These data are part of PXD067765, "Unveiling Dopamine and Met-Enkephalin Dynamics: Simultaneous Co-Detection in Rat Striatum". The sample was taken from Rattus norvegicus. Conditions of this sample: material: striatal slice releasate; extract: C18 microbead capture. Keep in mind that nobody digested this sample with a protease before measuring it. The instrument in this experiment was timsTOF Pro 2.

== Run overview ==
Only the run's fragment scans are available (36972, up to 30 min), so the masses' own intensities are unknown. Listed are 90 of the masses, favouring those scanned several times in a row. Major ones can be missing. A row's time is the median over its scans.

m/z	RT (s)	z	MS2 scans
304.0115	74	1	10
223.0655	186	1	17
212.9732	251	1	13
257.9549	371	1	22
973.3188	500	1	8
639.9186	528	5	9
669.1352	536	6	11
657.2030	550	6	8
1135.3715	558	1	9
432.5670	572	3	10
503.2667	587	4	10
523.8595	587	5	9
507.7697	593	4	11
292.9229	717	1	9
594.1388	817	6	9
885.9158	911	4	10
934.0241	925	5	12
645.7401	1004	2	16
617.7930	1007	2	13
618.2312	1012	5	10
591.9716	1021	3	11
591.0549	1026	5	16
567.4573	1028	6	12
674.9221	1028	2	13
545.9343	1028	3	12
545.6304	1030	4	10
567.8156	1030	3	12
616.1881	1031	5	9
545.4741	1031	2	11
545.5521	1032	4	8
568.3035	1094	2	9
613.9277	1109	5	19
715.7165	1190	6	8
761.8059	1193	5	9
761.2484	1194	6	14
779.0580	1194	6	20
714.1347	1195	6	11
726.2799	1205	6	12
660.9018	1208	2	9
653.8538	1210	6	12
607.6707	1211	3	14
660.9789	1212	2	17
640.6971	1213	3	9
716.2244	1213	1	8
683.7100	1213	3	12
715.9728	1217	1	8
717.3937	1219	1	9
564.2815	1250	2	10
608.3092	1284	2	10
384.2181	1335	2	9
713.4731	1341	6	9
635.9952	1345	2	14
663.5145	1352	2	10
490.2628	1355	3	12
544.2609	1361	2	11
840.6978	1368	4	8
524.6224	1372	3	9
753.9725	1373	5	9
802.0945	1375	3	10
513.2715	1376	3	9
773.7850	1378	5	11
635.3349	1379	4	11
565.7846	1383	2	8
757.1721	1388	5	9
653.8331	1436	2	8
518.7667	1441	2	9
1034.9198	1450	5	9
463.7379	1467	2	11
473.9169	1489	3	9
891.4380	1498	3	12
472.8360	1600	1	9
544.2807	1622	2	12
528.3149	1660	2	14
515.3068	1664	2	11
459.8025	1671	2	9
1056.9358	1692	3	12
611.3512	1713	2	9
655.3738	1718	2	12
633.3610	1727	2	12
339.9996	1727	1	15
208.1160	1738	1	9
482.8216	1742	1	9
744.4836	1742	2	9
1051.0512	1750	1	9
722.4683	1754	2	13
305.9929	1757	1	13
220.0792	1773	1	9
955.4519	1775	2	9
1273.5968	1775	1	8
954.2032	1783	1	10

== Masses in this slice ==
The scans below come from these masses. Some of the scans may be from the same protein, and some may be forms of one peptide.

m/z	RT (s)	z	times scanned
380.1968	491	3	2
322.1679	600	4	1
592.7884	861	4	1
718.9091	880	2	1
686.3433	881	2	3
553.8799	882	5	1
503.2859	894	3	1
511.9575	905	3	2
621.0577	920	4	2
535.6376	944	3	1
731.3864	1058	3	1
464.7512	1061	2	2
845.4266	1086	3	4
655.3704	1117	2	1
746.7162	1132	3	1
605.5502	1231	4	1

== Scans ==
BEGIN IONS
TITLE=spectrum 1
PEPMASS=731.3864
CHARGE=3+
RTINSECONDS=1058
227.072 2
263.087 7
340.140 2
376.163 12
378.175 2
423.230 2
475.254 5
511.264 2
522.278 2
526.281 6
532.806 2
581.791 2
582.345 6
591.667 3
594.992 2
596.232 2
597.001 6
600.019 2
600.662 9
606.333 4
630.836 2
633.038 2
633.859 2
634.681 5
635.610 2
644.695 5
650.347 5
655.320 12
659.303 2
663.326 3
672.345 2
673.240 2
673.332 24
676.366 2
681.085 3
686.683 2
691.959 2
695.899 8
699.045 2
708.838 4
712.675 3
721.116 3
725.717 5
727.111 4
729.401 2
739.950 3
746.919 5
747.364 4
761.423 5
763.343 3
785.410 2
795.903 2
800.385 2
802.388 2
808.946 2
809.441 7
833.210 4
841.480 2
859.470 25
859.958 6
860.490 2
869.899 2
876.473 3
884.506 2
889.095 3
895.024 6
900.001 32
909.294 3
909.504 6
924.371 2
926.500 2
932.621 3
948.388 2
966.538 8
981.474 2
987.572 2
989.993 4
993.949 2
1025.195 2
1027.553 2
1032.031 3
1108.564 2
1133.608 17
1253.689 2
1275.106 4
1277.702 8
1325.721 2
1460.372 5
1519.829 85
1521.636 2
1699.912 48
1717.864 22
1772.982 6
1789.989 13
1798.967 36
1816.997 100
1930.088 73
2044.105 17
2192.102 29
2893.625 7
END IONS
Peak assignments:
263.087: y2 +DE
376.163: y3 +I
673.332: y6 +PTV
802.388: y7 +E
1699.912: y15
1798.967: y16 +V
900.001: y16^2+
1277.702: b12
695.899: b13^2+ +L
1519.829: b14 +E
808.946: b15^2+ +P
859.470: b16^2+ +T
1816.997: b17 +V
1930.088: b18 +I
655.320: y6-H2O
729.401: b7-NH3
630.836: b12-NH3^2+
725.717: precursor-NH3^3+
475.254: internal-FVDL
526.281: internal-PTVID
859.958: b16^2+ M+1
Suggested sequence: AGKHVPRAVFVDLEPTVIDE
Certainty: 90%
Protein: Tubulin alpha-1B chain (Tuba1b, Q6P9V9) (or a close relative)

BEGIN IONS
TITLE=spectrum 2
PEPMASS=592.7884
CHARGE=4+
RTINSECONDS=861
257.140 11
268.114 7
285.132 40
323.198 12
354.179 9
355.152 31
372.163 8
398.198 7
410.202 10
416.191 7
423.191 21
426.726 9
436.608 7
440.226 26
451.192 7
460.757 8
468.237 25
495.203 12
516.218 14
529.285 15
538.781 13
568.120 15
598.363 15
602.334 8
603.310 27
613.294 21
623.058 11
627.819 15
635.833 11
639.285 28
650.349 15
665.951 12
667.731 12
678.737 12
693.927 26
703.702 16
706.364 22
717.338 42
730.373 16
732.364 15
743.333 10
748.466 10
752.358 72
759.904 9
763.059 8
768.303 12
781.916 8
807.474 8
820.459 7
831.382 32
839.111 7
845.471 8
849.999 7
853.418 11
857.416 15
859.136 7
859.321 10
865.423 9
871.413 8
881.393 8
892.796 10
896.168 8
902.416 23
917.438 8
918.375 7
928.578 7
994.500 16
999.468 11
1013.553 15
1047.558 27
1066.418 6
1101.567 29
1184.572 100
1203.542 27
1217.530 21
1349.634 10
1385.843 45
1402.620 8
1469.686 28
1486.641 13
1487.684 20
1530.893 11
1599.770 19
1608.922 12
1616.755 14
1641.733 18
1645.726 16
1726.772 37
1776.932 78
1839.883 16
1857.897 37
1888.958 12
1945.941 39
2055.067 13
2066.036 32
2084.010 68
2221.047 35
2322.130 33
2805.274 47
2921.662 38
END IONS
Peak assignments:
440.226: y4
603.310: y5 +Y
717.338: y6 +N
831.382: y7 +N
416.191: y7^2+
902.416: y8 +A
1217.530: y11 +EDA
1402.620: y13 +GK
1616.755: y15 +IT
1857.897: y17 +QL
2084.010: y19 +PE
2221.047: y20 +H
285.132: b2 +FH
639.285: b5 +PEQ
752.358: b6 +L
865.423: b7 +I
1486.641: y14-NH3
743.333: y14-H2O^2+
1599.770: y15-NH3
1839.883: y17-H2O
2066.036: y19-H2O
257.140: a2
354.179: a3
1184.572: precursor^2+
355.152: internal-PEQ
468.237: internal-PEQL
Suggested sequence: FHPEQLITGKEDAANNYARGH
Certainty: 99%
Protein: Tubulin alpha-1B chain (Tuba1b, Q6P9V9) (or a close relative)

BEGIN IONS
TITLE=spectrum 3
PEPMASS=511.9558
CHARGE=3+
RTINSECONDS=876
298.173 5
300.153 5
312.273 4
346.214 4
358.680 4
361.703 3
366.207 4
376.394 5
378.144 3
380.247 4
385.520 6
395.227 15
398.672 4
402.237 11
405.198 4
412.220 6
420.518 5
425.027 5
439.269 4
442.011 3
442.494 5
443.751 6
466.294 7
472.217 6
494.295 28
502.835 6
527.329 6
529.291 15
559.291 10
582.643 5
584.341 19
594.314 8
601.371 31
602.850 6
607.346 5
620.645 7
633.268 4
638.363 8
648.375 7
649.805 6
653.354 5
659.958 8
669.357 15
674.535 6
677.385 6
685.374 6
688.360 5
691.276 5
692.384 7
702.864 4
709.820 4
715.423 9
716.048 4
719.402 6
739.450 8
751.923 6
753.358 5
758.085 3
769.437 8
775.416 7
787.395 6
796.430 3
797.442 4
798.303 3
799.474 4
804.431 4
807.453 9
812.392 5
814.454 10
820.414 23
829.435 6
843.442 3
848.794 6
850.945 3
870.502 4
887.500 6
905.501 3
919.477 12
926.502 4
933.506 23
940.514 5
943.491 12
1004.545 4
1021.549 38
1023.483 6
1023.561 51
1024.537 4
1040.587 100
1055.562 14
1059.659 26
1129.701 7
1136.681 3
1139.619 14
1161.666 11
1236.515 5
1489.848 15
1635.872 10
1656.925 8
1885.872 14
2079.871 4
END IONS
Peak assignments:
402.237: y3 +VQR
601.371: y5 +AK
443.751: y8^2+ +GDL
1040.587: y10 +PG
1139.619: y11 +V
395.227: b4
494.295: b5 +V
648.375: b7 +PG
820.414: b9 +GD
933.506: b10 +L
1004.545: b11 +A
584.341: y5-NH3
926.502: y9-NH3
1023.561: y10-NH3
607.346: b13-H2O^2+
466.294: a5
905.501: a10
298.173: internal-PTV
300.153: internal-DLA
Suggested sequence: PPTVVPGGDLAKVQR
Certainty: 99%
Protein: Tubulin alpha-1B chain (Tuba1b, Q6P9V9) (or a close relative)

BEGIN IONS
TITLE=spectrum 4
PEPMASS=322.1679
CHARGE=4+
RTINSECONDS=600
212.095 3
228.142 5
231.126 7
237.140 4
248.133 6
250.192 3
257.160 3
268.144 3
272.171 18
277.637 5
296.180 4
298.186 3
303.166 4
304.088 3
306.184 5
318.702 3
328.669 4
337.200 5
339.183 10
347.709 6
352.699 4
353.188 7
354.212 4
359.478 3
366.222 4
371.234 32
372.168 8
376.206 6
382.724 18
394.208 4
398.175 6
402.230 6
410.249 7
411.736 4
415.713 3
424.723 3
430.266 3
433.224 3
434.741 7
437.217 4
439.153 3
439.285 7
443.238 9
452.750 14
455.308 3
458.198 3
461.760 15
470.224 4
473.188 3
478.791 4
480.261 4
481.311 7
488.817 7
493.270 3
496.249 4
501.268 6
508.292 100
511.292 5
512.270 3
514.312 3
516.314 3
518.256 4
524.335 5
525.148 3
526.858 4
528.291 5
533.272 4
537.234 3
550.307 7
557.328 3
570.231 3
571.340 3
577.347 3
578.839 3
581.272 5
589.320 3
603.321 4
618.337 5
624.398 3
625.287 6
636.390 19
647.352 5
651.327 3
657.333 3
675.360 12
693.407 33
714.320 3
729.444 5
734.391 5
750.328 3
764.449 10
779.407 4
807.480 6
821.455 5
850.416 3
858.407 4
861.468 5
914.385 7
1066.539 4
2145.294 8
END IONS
Peak assignments:
272.171: y2 +PR
371.234: y3 +V
508.292: y4 +H
636.390: y5 +K
318.702: y5^2+
693.407: y6 +G
764.449: y7 +A
382.724: y7^2+
821.455: y8 +G
461.760: y9^2+ +T
354.212: y3-NH3
452.750: y9-H2O^2+
257.160: internal-AGK
Suggested sequence: FSETGAGKHVPR
Certainty: 99%
Protein: Tubulin alpha-1B chain (Tuba1b, Q6P9V9) (or a close relative)

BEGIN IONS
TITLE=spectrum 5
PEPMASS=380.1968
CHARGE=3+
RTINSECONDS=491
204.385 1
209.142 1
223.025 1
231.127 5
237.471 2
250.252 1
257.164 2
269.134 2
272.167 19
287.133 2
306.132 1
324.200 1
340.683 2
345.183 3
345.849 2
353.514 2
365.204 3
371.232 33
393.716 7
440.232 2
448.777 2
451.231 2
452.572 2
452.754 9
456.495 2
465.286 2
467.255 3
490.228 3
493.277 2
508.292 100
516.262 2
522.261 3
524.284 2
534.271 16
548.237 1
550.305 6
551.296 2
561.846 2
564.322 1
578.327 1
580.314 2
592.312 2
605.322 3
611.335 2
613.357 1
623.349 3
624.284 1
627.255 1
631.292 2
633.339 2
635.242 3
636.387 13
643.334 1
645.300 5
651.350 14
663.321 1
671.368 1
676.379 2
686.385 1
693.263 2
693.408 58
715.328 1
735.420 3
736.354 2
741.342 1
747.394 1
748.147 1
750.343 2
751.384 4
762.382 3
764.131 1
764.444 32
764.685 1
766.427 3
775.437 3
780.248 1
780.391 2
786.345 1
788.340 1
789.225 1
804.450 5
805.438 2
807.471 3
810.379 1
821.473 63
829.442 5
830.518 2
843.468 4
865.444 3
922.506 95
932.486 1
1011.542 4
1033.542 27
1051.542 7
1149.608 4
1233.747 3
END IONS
Compared with scan 4, the neutral mass is about 147.07 Da lighter. Recurring here: that scan's y2, y3, y4, y5, y6, y7 and y8.
Peak assignments:
272.167: y2 +PR
371.232: y3 +V
508.292: y4 +H
636.387: y5 +K
693.408: y6 +G
764.444: y7 +A
821.473: y8 +G
922.506: y9 +T
1051.542: y10 +E
631.292: b7
676.379: y6-NH3
747.394: y7-NH3
804.450: y8-NH3
452.754: y9-H2O^2+
1033.542: y10-H2O
750.343: b8-H2O
287.133: internal-TGAG
Suggested sequence: SETGAGKHVPR
Certainty: 99%
Protein: Tubulin alpha-1B chain (Tuba1b, Q6P9V9) (or a close relative)

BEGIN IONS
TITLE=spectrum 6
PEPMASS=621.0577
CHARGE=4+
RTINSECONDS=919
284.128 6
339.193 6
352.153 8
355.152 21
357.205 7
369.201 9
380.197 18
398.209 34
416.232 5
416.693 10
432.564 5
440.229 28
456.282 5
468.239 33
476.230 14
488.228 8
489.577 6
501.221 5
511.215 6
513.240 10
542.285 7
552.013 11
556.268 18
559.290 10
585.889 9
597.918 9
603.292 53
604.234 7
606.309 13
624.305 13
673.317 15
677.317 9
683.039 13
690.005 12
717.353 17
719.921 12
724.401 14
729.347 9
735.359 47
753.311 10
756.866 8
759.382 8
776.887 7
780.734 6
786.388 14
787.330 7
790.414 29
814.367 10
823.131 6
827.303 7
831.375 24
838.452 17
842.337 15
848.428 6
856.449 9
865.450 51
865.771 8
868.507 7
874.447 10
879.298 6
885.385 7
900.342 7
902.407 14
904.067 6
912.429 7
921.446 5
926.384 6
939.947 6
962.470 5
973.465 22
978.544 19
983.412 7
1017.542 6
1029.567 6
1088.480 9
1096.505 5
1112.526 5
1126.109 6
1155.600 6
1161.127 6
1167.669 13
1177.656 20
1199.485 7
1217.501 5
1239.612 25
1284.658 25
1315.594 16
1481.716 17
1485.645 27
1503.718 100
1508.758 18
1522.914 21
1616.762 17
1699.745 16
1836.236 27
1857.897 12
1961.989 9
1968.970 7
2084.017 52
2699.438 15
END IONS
Relative to scan 2, the neutral mass is about 113.08 Da heavier. The peaks in common include scan 2's y4, y6, y7, y8, y15, y17 and y19. Shifted by that mass: that scan's b2 to 398.209 (b3 here), b6 to 865.450 (b7 here).
Peak assignments:
369.201: y3 +RGH
440.229: y4 +A
603.292: y5 +Y
717.353: y6 +N
831.375: y7 +N
902.407: y8 +A
973.465: y9 +A
1088.480: y10 +D
1217.501: y11 +E
673.317: y12^2+ +K
1503.718: y14 +TG
1616.762: y15 +I
1857.897: y17 +QL
2084.017: y19 +PE
398.209: b3 +LFH
624.305: b5 +PE
865.450: b7 +QL
978.544: b8 +I
1508.758: b13
790.414: b14^2+ +A
939.947: b17^2+ +ANN
814.367: y7-NH3
885.385: y8-NH3
1199.485: y11-H2O
1485.645: y14-H2O
856.449: y16-H2O^2+
1968.970: y18-H2O
380.197: b3-H2O
606.309: b5-H2O
735.359: b6-NH3
848.428: b7-NH3
874.447: b16-NH3^2+
1126.109: b20-H2O^2+
355.152: internal-PEQ
456.282: internal-QLIT
468.239: internal-PEQL
Suggested sequence: LFHPEQLITGKEDAANNYARGH
Certainty: 99%
Protein: Tubulin alpha-1B chain (Tuba1b, Q6P9V9) (or a close relative)

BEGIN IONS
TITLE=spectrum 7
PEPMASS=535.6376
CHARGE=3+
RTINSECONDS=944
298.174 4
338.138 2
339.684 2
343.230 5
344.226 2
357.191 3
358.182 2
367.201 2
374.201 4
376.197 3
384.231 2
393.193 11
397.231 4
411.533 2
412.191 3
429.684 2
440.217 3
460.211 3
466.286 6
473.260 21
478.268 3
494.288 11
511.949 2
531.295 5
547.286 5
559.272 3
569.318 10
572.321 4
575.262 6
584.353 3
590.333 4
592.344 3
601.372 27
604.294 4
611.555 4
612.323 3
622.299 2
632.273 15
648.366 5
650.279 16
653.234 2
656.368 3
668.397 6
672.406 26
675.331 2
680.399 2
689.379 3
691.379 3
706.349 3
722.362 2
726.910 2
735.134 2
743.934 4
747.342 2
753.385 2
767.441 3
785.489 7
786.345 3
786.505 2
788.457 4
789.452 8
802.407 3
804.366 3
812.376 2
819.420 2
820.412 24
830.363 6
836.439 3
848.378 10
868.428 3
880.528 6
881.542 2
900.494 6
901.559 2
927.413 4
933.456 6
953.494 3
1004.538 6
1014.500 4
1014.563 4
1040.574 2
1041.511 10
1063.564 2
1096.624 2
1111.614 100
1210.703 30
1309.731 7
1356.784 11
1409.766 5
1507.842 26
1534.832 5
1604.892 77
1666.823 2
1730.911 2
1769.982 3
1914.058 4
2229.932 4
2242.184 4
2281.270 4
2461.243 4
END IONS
Against scan 3, this peptide measures about 71.05 Da heavier. Recurring here: that scan's b5, b7, b9 and b11. Shifted by that mass: scan 3's y5 to 672.406 (y6 here), y10 to 1111.614 (y11 here).
Peak assignments:
374.201: y3 +QRA
601.372: y5 +KV
672.406: y6 +A
785.489: y7 +L
900.494: y8 +D
1014.563: y10 +GG
1111.614: y11 +P
1210.703: y12 +V
1309.731: y13 +V
1507.842: y15 +PT
494.288: b5
648.366: b7 +PG
820.412: b9 +GD
1004.538: b11 +LA
357.191: y3-NH3
584.353: y5-NH3
802.407: b9-H2O
1604.892: precursor
298.174: internal-PTV
384.231: internal-VQR
786.505: y7 M+1
Suggested sequence: PPTVVPGGDLAKVQRA
Certainty: 99%
Protein: Tubulin alpha-1B chain (Tuba1b, Q6P9V9) (or a close relative)

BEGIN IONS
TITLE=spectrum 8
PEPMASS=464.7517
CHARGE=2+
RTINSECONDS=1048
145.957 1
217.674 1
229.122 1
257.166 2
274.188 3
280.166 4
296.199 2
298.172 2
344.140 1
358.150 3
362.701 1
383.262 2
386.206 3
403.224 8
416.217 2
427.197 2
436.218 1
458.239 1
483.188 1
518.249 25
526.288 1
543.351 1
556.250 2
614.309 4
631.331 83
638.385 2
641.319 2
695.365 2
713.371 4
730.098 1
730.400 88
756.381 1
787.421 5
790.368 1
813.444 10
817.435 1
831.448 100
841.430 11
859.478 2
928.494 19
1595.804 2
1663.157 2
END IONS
Peak assignments:
274.188: y2 +VR
403.224: y3 +E
518.249: y4 +D
631.331: y5 +I
730.400: y6 +V
831.448: y7 +T
298.172: b3 +PTV
614.309: y5-NH3
713.371: y6-NH3
813.444: y7-H2O
280.166: b3-H2O
928.494: precursor
344.140: internal-DEV
358.150: internal-IDE
Suggested sequence: PTVIDEVR
Certainty: 99%
Protein: Tubulin alpha-1B chain (Tuba1b, Q6P9V9) (or a close relative)

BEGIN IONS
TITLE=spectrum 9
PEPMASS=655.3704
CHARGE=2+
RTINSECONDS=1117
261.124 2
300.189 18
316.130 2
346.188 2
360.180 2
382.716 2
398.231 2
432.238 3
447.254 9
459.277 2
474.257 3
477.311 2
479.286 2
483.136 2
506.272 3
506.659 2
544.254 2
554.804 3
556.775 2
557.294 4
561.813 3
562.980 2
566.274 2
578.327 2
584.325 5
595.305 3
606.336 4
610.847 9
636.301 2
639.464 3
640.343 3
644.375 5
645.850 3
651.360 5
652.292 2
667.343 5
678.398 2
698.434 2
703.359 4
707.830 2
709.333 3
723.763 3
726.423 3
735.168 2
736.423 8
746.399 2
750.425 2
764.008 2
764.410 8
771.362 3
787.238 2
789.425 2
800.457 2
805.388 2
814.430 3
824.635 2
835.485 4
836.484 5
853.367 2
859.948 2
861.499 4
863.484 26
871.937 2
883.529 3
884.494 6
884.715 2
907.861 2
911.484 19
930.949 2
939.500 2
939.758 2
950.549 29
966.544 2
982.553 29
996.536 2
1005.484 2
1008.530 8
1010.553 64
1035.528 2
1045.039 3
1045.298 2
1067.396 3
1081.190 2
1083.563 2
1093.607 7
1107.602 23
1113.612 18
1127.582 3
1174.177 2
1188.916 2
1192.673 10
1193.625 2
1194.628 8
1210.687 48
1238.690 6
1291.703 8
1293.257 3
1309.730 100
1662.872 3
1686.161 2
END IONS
Peak assignments:
300.189: y3 +PLA
447.254: y4 +F
584.325: y5 +H
950.549: y8 +PRI
1113.612: y9 +Y
1210.687: y10 +P
726.423: b6
863.484: b7 +H
432.238: b7^2+
1010.553: b8 +F
1107.602: b9 +P
610.847: b10^2+ +L
836.484: y7-NH3
1193.625: y10-NH3
698.434: a6
835.485: a7
982.553: a8
1309.730: precursor
261.124: internal-PY
651.360: internal-PRIHF
764.410: internal-PYPRIH
Suggested sequence: VPYPRIHFPLA
Certainty: 99%
Protein: Tubulin alpha-1B chain (Tuba1b, Q6P9V9) (or a close relative)

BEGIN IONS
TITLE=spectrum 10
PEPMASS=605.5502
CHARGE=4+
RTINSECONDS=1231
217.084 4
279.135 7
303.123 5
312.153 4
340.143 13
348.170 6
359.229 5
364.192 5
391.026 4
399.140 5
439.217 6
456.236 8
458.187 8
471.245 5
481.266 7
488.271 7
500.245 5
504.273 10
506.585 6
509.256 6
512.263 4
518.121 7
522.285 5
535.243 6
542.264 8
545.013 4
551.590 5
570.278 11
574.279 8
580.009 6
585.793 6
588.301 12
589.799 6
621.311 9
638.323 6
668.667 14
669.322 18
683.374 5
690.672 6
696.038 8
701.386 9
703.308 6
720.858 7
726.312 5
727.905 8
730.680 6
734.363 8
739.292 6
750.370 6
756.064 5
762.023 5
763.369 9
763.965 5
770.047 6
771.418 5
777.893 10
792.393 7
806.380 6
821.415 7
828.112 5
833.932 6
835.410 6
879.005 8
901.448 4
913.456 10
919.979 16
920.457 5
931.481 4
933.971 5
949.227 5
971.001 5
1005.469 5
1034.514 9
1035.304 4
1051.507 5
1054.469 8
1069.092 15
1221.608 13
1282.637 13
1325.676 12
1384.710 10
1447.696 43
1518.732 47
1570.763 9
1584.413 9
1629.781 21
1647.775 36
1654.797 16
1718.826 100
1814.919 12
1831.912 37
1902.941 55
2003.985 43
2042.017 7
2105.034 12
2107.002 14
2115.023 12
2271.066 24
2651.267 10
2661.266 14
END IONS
Peak assignments:
279.135: y2 +LM[Oxidation]
669.322: y5 +KFD
806.380: y6 +H
1034.514: y8 +LD
1447.696: y11 +WAR
1518.732: y12 +A
1647.775: y13 +E
1718.826: y14 +A
1831.912: y15 +I
1902.941: y16 +A
2003.985: y17 +T
668.667: y17^3+
2105.034: y18 +T
588.301: b6
701.386: b7 +I
901.448: b9 +AE
1629.781: y13-H2O
1814.919: y15-NH3
500.245: b5-NH3
570.278: b6-H2O
683.374: b7-H2O
931.481: b17-NH3^2+
303.123: internal-SNT
504.273: internal-KFDL
Suggested sequence: LSNTTAIAEAWARLDHKFDLM[Oxidation]
Certainty: 99%
Protein: Tubulin alpha-1B chain (Tuba1b, Q6P9V9) (or a close relative)

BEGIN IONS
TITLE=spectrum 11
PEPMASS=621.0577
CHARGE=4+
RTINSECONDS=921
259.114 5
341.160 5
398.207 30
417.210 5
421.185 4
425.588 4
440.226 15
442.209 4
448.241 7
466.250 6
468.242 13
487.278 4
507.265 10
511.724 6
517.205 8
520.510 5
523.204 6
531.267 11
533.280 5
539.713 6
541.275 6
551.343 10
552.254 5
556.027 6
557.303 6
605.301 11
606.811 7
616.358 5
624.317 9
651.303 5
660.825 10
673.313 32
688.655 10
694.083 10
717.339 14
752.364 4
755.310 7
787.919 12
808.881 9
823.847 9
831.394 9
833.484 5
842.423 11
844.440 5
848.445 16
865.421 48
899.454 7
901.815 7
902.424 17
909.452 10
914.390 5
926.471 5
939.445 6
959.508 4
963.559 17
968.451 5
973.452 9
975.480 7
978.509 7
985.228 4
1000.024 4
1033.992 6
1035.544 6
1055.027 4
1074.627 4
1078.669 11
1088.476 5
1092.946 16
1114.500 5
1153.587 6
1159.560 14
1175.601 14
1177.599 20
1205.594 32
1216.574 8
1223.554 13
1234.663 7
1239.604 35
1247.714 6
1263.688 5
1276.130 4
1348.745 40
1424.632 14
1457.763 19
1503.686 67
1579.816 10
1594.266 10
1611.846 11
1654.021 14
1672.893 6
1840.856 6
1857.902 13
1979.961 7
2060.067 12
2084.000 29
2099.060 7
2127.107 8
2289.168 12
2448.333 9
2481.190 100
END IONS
The same precursor as scan 6 and at about the same time. The peaks in common include that scan's y7, y8, y9, y10, y12^2+, y14, y17 and y19.
Peak assignments:
440.226: y4
717.339: y6 +NY
831.394: y7 +N
902.424: y8 +A
973.452: y9 +A
1088.476: y10 +D
673.313: y12^2+ +KE
1503.686: y14 +TG
808.881: y15^2+ +I
865.421: y16^2+ +L
1857.902: y17 +Q
2084.000: y19 +PE
556.027: y20^4+ +H
398.207: b3 +LFH
624.317: b5 +PE
752.364: b6 +Q
978.509: b8 +LI
1579.816: b14
1840.856: y17-NH3
1033.992: y19-NH3^2+
1175.601: y21-H2O^2+
848.445: b7-NH3
1247.714: b11-NH3
2481.190: precursor
468.242: internal-PEQL
Suggested sequence: LFHPEQLITGKEDAANNYARGH
Certainty: 99%
Protein: Tubulin alpha-1B chain (Tuba1b, Q6P9V9) (or a close relative)

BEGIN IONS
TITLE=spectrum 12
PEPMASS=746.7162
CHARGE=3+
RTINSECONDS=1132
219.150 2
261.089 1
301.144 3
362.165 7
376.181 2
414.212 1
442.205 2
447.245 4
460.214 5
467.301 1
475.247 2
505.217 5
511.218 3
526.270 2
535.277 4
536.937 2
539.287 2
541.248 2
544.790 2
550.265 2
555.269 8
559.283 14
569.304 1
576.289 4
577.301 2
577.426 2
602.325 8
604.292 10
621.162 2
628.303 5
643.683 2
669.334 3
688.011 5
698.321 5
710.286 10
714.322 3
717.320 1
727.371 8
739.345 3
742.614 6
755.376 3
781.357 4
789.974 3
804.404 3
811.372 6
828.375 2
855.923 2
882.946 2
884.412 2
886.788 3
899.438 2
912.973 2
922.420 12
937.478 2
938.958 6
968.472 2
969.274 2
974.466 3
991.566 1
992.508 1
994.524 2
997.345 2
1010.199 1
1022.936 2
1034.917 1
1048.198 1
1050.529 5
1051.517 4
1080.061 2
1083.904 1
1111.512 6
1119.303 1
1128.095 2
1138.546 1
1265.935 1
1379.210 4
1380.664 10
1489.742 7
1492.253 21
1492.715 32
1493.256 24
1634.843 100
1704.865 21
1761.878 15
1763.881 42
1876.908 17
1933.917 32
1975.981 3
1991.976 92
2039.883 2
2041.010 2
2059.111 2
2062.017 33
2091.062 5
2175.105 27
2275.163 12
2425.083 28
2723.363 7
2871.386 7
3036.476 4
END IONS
Peak assignments:
555.269: y9^2+
669.334: y11^2+ +ID
1634.843: y14 +PTV
1763.881: y15 +E
1876.908: y16 +L
938.958: y16^2+
1991.976: y17 +D
2091.062: y18 +V
362.165: b3 +FVD
475.247: b4 +L
604.292: b5 +E
968.472: b17^2+
550.265: y4-NH3
1111.512: b10-H2O
219.150: a2
576.289: a5
577.301: a5 M+1
Suggested sequence: FVDLEPTVIDEVRTGTYRQ
Certainty: 90%
Protein: Tubulin alpha-1B chain (Tuba1b, Q6P9V9) (or a close relative)

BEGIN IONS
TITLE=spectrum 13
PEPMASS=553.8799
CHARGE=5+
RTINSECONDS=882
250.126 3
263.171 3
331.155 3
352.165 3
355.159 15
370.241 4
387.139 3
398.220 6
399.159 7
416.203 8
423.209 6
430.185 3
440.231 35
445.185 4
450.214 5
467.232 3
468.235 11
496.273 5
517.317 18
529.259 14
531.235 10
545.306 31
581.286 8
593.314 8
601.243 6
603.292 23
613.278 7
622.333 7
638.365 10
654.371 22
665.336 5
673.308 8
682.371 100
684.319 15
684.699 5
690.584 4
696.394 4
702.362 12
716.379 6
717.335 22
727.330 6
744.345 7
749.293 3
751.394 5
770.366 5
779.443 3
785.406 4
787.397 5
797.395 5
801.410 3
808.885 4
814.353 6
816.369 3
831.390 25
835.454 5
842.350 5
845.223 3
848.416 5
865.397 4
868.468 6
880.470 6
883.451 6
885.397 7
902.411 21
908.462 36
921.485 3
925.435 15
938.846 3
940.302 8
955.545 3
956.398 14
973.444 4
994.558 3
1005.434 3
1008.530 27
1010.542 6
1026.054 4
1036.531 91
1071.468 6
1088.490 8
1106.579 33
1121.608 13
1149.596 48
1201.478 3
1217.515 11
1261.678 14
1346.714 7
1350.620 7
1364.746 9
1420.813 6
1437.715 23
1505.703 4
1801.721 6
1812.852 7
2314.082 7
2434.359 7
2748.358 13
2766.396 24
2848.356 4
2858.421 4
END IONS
Compared with scan 6, the neutral mass is about 284.16 Da heavier. The peaks in common include scan 6's y4, y5, y7, y8, y9, y10, y11 and y12^2+. Moved by the same mass: scan 6's b3 to 682.371 (b5 here), b5 to 908.462 (b7 here), b7 to 1149.596 (b9 here).
Peak assignments:
440.231: y4
603.292: y5 +Y
717.335: y6 +N
831.390: y7 +N
416.203: y7^2+
902.411: y8 +A
973.444: y9 +A
1088.490: y10 +D
1217.515: y11 +E
673.308: y12^2+ +K
808.885: y15^2+ +ITG
865.397: y16^2+ +L
545.306: b4
682.371: b5 +H
779.443: b6 +P
908.462: b7 +E
1036.531: b8 +Q
1149.596: b9 +L
352.165: y3-NH3
423.209: y4-NH3
814.353: y7-NH3
885.397: y8-NH3
956.398: y9-NH3
1071.468: y10-NH3
665.336: b5-NH3
1346.714: b11-NH3
702.362: b12-NH3^2+
370.241: a3
517.317: a4
654.371: a5
880.470: a7
1008.530: a8
1121.608: a9
355.159: internal-PEQ
398.220: internal-LFH
430.185: internal-GKED
468.235: internal-PEQL
Suggested sequence: RQLFHPEQLITGKEDAANNYARGH
Certainty: 99%
Protein: Tubulin alpha-1B chain (Tuba1b, Q6P9V9) (or a close relative)

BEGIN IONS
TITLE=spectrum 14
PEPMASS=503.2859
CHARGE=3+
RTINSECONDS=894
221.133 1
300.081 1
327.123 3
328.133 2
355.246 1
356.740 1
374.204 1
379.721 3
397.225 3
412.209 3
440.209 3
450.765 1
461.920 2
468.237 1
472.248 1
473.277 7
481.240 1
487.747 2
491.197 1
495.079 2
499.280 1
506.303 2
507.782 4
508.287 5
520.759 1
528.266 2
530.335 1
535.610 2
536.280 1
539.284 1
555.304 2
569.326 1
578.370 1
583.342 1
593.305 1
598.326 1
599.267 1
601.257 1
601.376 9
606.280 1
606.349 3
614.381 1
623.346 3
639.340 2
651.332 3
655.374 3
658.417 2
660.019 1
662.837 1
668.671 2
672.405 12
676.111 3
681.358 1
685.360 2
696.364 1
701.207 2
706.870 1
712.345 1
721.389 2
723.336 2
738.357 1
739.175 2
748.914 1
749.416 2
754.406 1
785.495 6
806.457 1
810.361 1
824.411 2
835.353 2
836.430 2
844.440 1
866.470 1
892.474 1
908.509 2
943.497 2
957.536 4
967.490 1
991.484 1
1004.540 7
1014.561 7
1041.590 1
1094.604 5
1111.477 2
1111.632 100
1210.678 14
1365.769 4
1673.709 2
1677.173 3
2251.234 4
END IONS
Against scan 7, the neutral mass is about 97.06 Da lighter. Recurring here: scan 7's y3, y5, y6, y7, y10, y11 and y12.
Peak assignments:
374.204: y3 +QRA
473.277: y4 +V
601.376: y5 +K
672.405: y6 +A
785.495: y7 +L
450.765: y8^2+ +D
957.536: y9 +G
1014.561: y10 +G
507.782: y10^2+
1111.632: y11 +P
1210.678: y12 +V
655.374: y13^2+ +V
836.430: b9
499.280: y10-NH3^2+
1094.604: y11-NH3
623.346: b13-NH3^2+
327.123: internal-PGGD
440.209: internal-PGGDL
Suggested sequence: PTVVPGGDLAKVQRA
Certainty: 99%
Protein: Tubulin alpha-1B chain (Tuba1b, Q6P9V9) (or a close relative)

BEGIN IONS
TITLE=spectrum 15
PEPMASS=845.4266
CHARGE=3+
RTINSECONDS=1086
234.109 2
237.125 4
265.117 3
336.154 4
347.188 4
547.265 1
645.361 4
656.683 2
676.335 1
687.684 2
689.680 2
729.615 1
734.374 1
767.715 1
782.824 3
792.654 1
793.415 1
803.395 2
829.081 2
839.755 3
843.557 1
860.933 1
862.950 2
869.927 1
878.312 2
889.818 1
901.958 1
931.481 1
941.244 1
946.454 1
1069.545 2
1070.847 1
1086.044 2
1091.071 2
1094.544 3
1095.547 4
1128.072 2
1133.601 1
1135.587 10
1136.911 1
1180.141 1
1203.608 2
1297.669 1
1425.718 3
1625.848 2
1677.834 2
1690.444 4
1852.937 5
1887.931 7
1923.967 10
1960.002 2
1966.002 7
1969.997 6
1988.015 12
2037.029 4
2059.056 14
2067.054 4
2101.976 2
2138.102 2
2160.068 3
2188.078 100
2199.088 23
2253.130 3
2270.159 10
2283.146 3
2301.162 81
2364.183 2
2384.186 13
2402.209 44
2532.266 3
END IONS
Peak assignments:
234.109: y2 +TN
347.188: y3 +I
547.265: y5 +AE
901.958: y16^2+
2199.088: y20
2270.159: y21 +A
1135.587: y21^2+
265.117: b2 +TY
336.154: b3 +A
645.361: b6 +PVI
1988.015: b18
2059.056: b19 +A
2188.078: b20 +E
1094.544: b20^2+
2301.162: b21 +I
2402.209: b22 +T
793.415: y14-NH3^2+
1091.071: y20-H2O^2+
2253.130: y21-NH3
1969.997: b18-H2O
1086.044: b20-NH3^2+
2283.146: b21-H2O
2384.186: b22-H2O
237.125: a2
1960.002: a18
2160.068: a20
839.755: precursor-NH3^3+
Suggested sequence: TYAPVISAEKAYHEQLSVAEITN
Certainty: 90%
Protein: Tubulin alpha-1B chain (Tuba1b, Q6P9V9) (or a close relative)

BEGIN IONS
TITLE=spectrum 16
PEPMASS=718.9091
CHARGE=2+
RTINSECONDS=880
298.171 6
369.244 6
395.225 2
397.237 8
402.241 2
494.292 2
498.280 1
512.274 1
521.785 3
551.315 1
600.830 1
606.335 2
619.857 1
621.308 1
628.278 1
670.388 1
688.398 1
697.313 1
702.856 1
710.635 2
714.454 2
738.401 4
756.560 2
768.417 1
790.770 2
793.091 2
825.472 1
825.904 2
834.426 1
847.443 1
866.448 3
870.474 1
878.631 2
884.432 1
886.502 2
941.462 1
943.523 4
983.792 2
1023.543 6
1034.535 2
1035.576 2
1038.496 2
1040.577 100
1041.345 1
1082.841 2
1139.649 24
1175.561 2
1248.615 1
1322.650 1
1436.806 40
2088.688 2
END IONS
Compared with scan 14, this peptide measures about 71.03 Da lighter. Moved by the same mass: scan 14's y4 to 402.241 (y3 here), y7 to 714.454 (y6 here), y9 to 886.502 (y8 here), y10 to 943.523 (y9 here), y11 to 1040.577 (y10 here).
Peak assignments:
402.241: y3 +VQR
714.454: y6 +LAK
886.502: y8 +GD
943.523: y9 +G
1040.577: y10 +P
1139.649: y11 +V
619.857: y12^2+ +V
670.388: y13^2+ +T
298.171: b3 +PTV
397.237: b4 +V
494.292: b5 +P
551.315: b6 +G
1035.576: b11
1023.543: y10-NH3
512.274: y10-NH3^2+
369.244: a4
1436.806: precursor
Suggested sequence: PTVVPGGDLAKVQR
Certainty: 99%
Protein: Tubulin alpha-1B chain (Tuba1b, Q6P9V9) (or a close relative)

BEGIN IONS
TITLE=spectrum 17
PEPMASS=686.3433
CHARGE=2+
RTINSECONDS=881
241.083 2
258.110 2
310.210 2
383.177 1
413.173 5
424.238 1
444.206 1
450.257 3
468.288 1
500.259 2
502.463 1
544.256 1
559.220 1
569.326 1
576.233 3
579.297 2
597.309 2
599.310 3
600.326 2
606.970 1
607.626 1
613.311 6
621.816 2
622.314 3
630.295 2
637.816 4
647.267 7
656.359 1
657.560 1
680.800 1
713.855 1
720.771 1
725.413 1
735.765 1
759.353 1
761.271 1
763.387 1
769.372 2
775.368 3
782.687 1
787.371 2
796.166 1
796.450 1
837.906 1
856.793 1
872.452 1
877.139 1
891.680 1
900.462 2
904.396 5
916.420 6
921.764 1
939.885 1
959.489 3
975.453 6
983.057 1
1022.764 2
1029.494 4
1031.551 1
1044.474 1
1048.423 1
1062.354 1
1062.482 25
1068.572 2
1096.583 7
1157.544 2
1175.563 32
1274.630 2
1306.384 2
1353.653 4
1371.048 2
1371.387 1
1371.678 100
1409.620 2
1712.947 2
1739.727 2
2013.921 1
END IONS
Peak assignments:
413.173: y3 +HEQ
576.233: y4 +Y
647.267: y5 +A
775.368: y6 +K
904.396: y7 +E
975.453: y8 +A
1062.482: y9 +S
1175.563: y10 +I
1274.630: y11 +V
637.816: y11^2+
310.210: b3 +PVI
468.288: b5 +SA
597.309: b6 +E
725.413: b7 +K
796.450: b8 +A
959.489: b9 +Y
1096.583: b10 +H
613.311: b11^2+ +E
258.110: y2-H2O
559.220: y4-NH3
444.206: y7-NH3^2+
1044.474: y9-H2O
1157.544: y10-H2O
450.257: b5-H2O
579.297: b6-H2O
569.326: a6
1068.572: a10
1371.678: precursor
500.259: internal-KAYH
Suggested sequence: PVISAEKAYHEQ
Certainty: 99%
Protein: Tubulin alpha-1B chain (Tuba1b, Q6P9V9) (or a close relative)

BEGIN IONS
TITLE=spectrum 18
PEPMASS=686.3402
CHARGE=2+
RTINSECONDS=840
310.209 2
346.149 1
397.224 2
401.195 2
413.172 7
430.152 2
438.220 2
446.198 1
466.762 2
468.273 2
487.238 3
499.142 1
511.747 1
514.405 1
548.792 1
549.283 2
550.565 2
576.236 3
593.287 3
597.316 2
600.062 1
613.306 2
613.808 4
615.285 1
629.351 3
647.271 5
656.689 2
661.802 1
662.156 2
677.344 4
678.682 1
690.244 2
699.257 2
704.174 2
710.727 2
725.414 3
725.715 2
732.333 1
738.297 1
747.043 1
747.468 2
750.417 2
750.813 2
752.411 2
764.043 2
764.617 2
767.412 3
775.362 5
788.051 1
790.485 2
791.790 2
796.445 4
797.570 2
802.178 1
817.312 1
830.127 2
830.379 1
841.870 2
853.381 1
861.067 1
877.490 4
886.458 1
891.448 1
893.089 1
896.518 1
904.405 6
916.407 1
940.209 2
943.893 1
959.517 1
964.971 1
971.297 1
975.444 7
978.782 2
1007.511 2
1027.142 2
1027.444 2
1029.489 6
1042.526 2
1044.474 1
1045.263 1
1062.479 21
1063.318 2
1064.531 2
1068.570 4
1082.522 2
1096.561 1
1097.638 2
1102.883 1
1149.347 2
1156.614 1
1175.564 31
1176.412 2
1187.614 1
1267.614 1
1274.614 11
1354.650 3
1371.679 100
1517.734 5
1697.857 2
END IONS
The same precursor as scan 17. Recurring here: scan 17's y4, y5, y6, y7, y8, y9, y10 and y11.
Peak assignments:
413.172: y3 +HEQ
576.236: y4 +Y
647.271: y5 +A
775.362: y6 +K
904.405: y7 +E
975.444: y8 +A
1062.479: y9 +S
1175.564: y10 +I
1274.614: y11 +V
310.209: b3 +PVI
468.273: b5 +SA
597.316: b6 +E
725.414: b7 +K
796.445: b8 +A
959.517: b9 +Y
1096.561: b10 +H
548.792: b10^2+
613.306: b11^2+ +E
1044.474: y9-H2O
1068.570: a10
677.344: precursor-H2O^2+
1371.679: precursor
401.195: internal-ISAE
Suggested sequence: PVISAEKAYHEQ
Certainty: 98%
Protein: Tubulin alpha-1B chain (Tuba1b, Q6P9V9) (or a close relative)

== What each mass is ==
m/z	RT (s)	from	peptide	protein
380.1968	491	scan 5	SETGAGKHVPR	Tuba1b (or a close relative)
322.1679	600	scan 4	FSETGAGKHVPR	Tuba1b (or a close relative)
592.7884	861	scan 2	FHPEQLITGKEDAANNYARGH	Tuba1b (or a close relative)
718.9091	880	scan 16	PTVVPGGDLAKVQR	Tuba1b (or a close relative)
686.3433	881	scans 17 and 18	PVISAEKAYHEQ	Tuba1b (or a close relative)
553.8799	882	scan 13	RQLFHPEQLITGKEDAANNYARGH	Tuba1b (or a close relative)
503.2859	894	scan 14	PTVVPGGDLAKVQRA	Tuba1b (or a close relative)
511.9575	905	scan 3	PPTVVPGGDLAKVQR	Tuba1b (or a close relative)
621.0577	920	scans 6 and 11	LFHPEQLITGKEDAANNYARGH	Tuba1b (or a close relative)
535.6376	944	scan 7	PPTVVPGGDLAKVQRA	Tuba1b (or a close relative)
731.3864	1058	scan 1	AGKHVPRAVFVDLEPTVIDE	Tuba1b (or a close relative)
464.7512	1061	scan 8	PTVIDEVR	Tuba1b (or a close relative)
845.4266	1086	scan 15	TYAPVISAEKAYHEQLSVAEITN	Tuba1b (or a close relative)
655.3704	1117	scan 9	VPYPRIHFPLA	Tuba1b (or a close relative)
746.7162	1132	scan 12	FVDLEPTVIDEVRTGTYRQ	Tuba1b (or a close relative)
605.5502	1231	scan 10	LSNTTAIAEAWARLDHKFDLM[Oxidation]	Tuba1b (or a close relative)

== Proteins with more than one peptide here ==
- Scans 1, 2, 3, 4, 5, 6, 7, 8, 9, 10, 11, 12, 13, 14, 15, 16, 17 and 18: 16 peptides of Tubulin alpha-1B chain (Tuba1b, Q6P9V9). These scans cover residues 53-107, 260-293, 359-374 and 378-398 of its 451 residues. Each could also come from a close relative.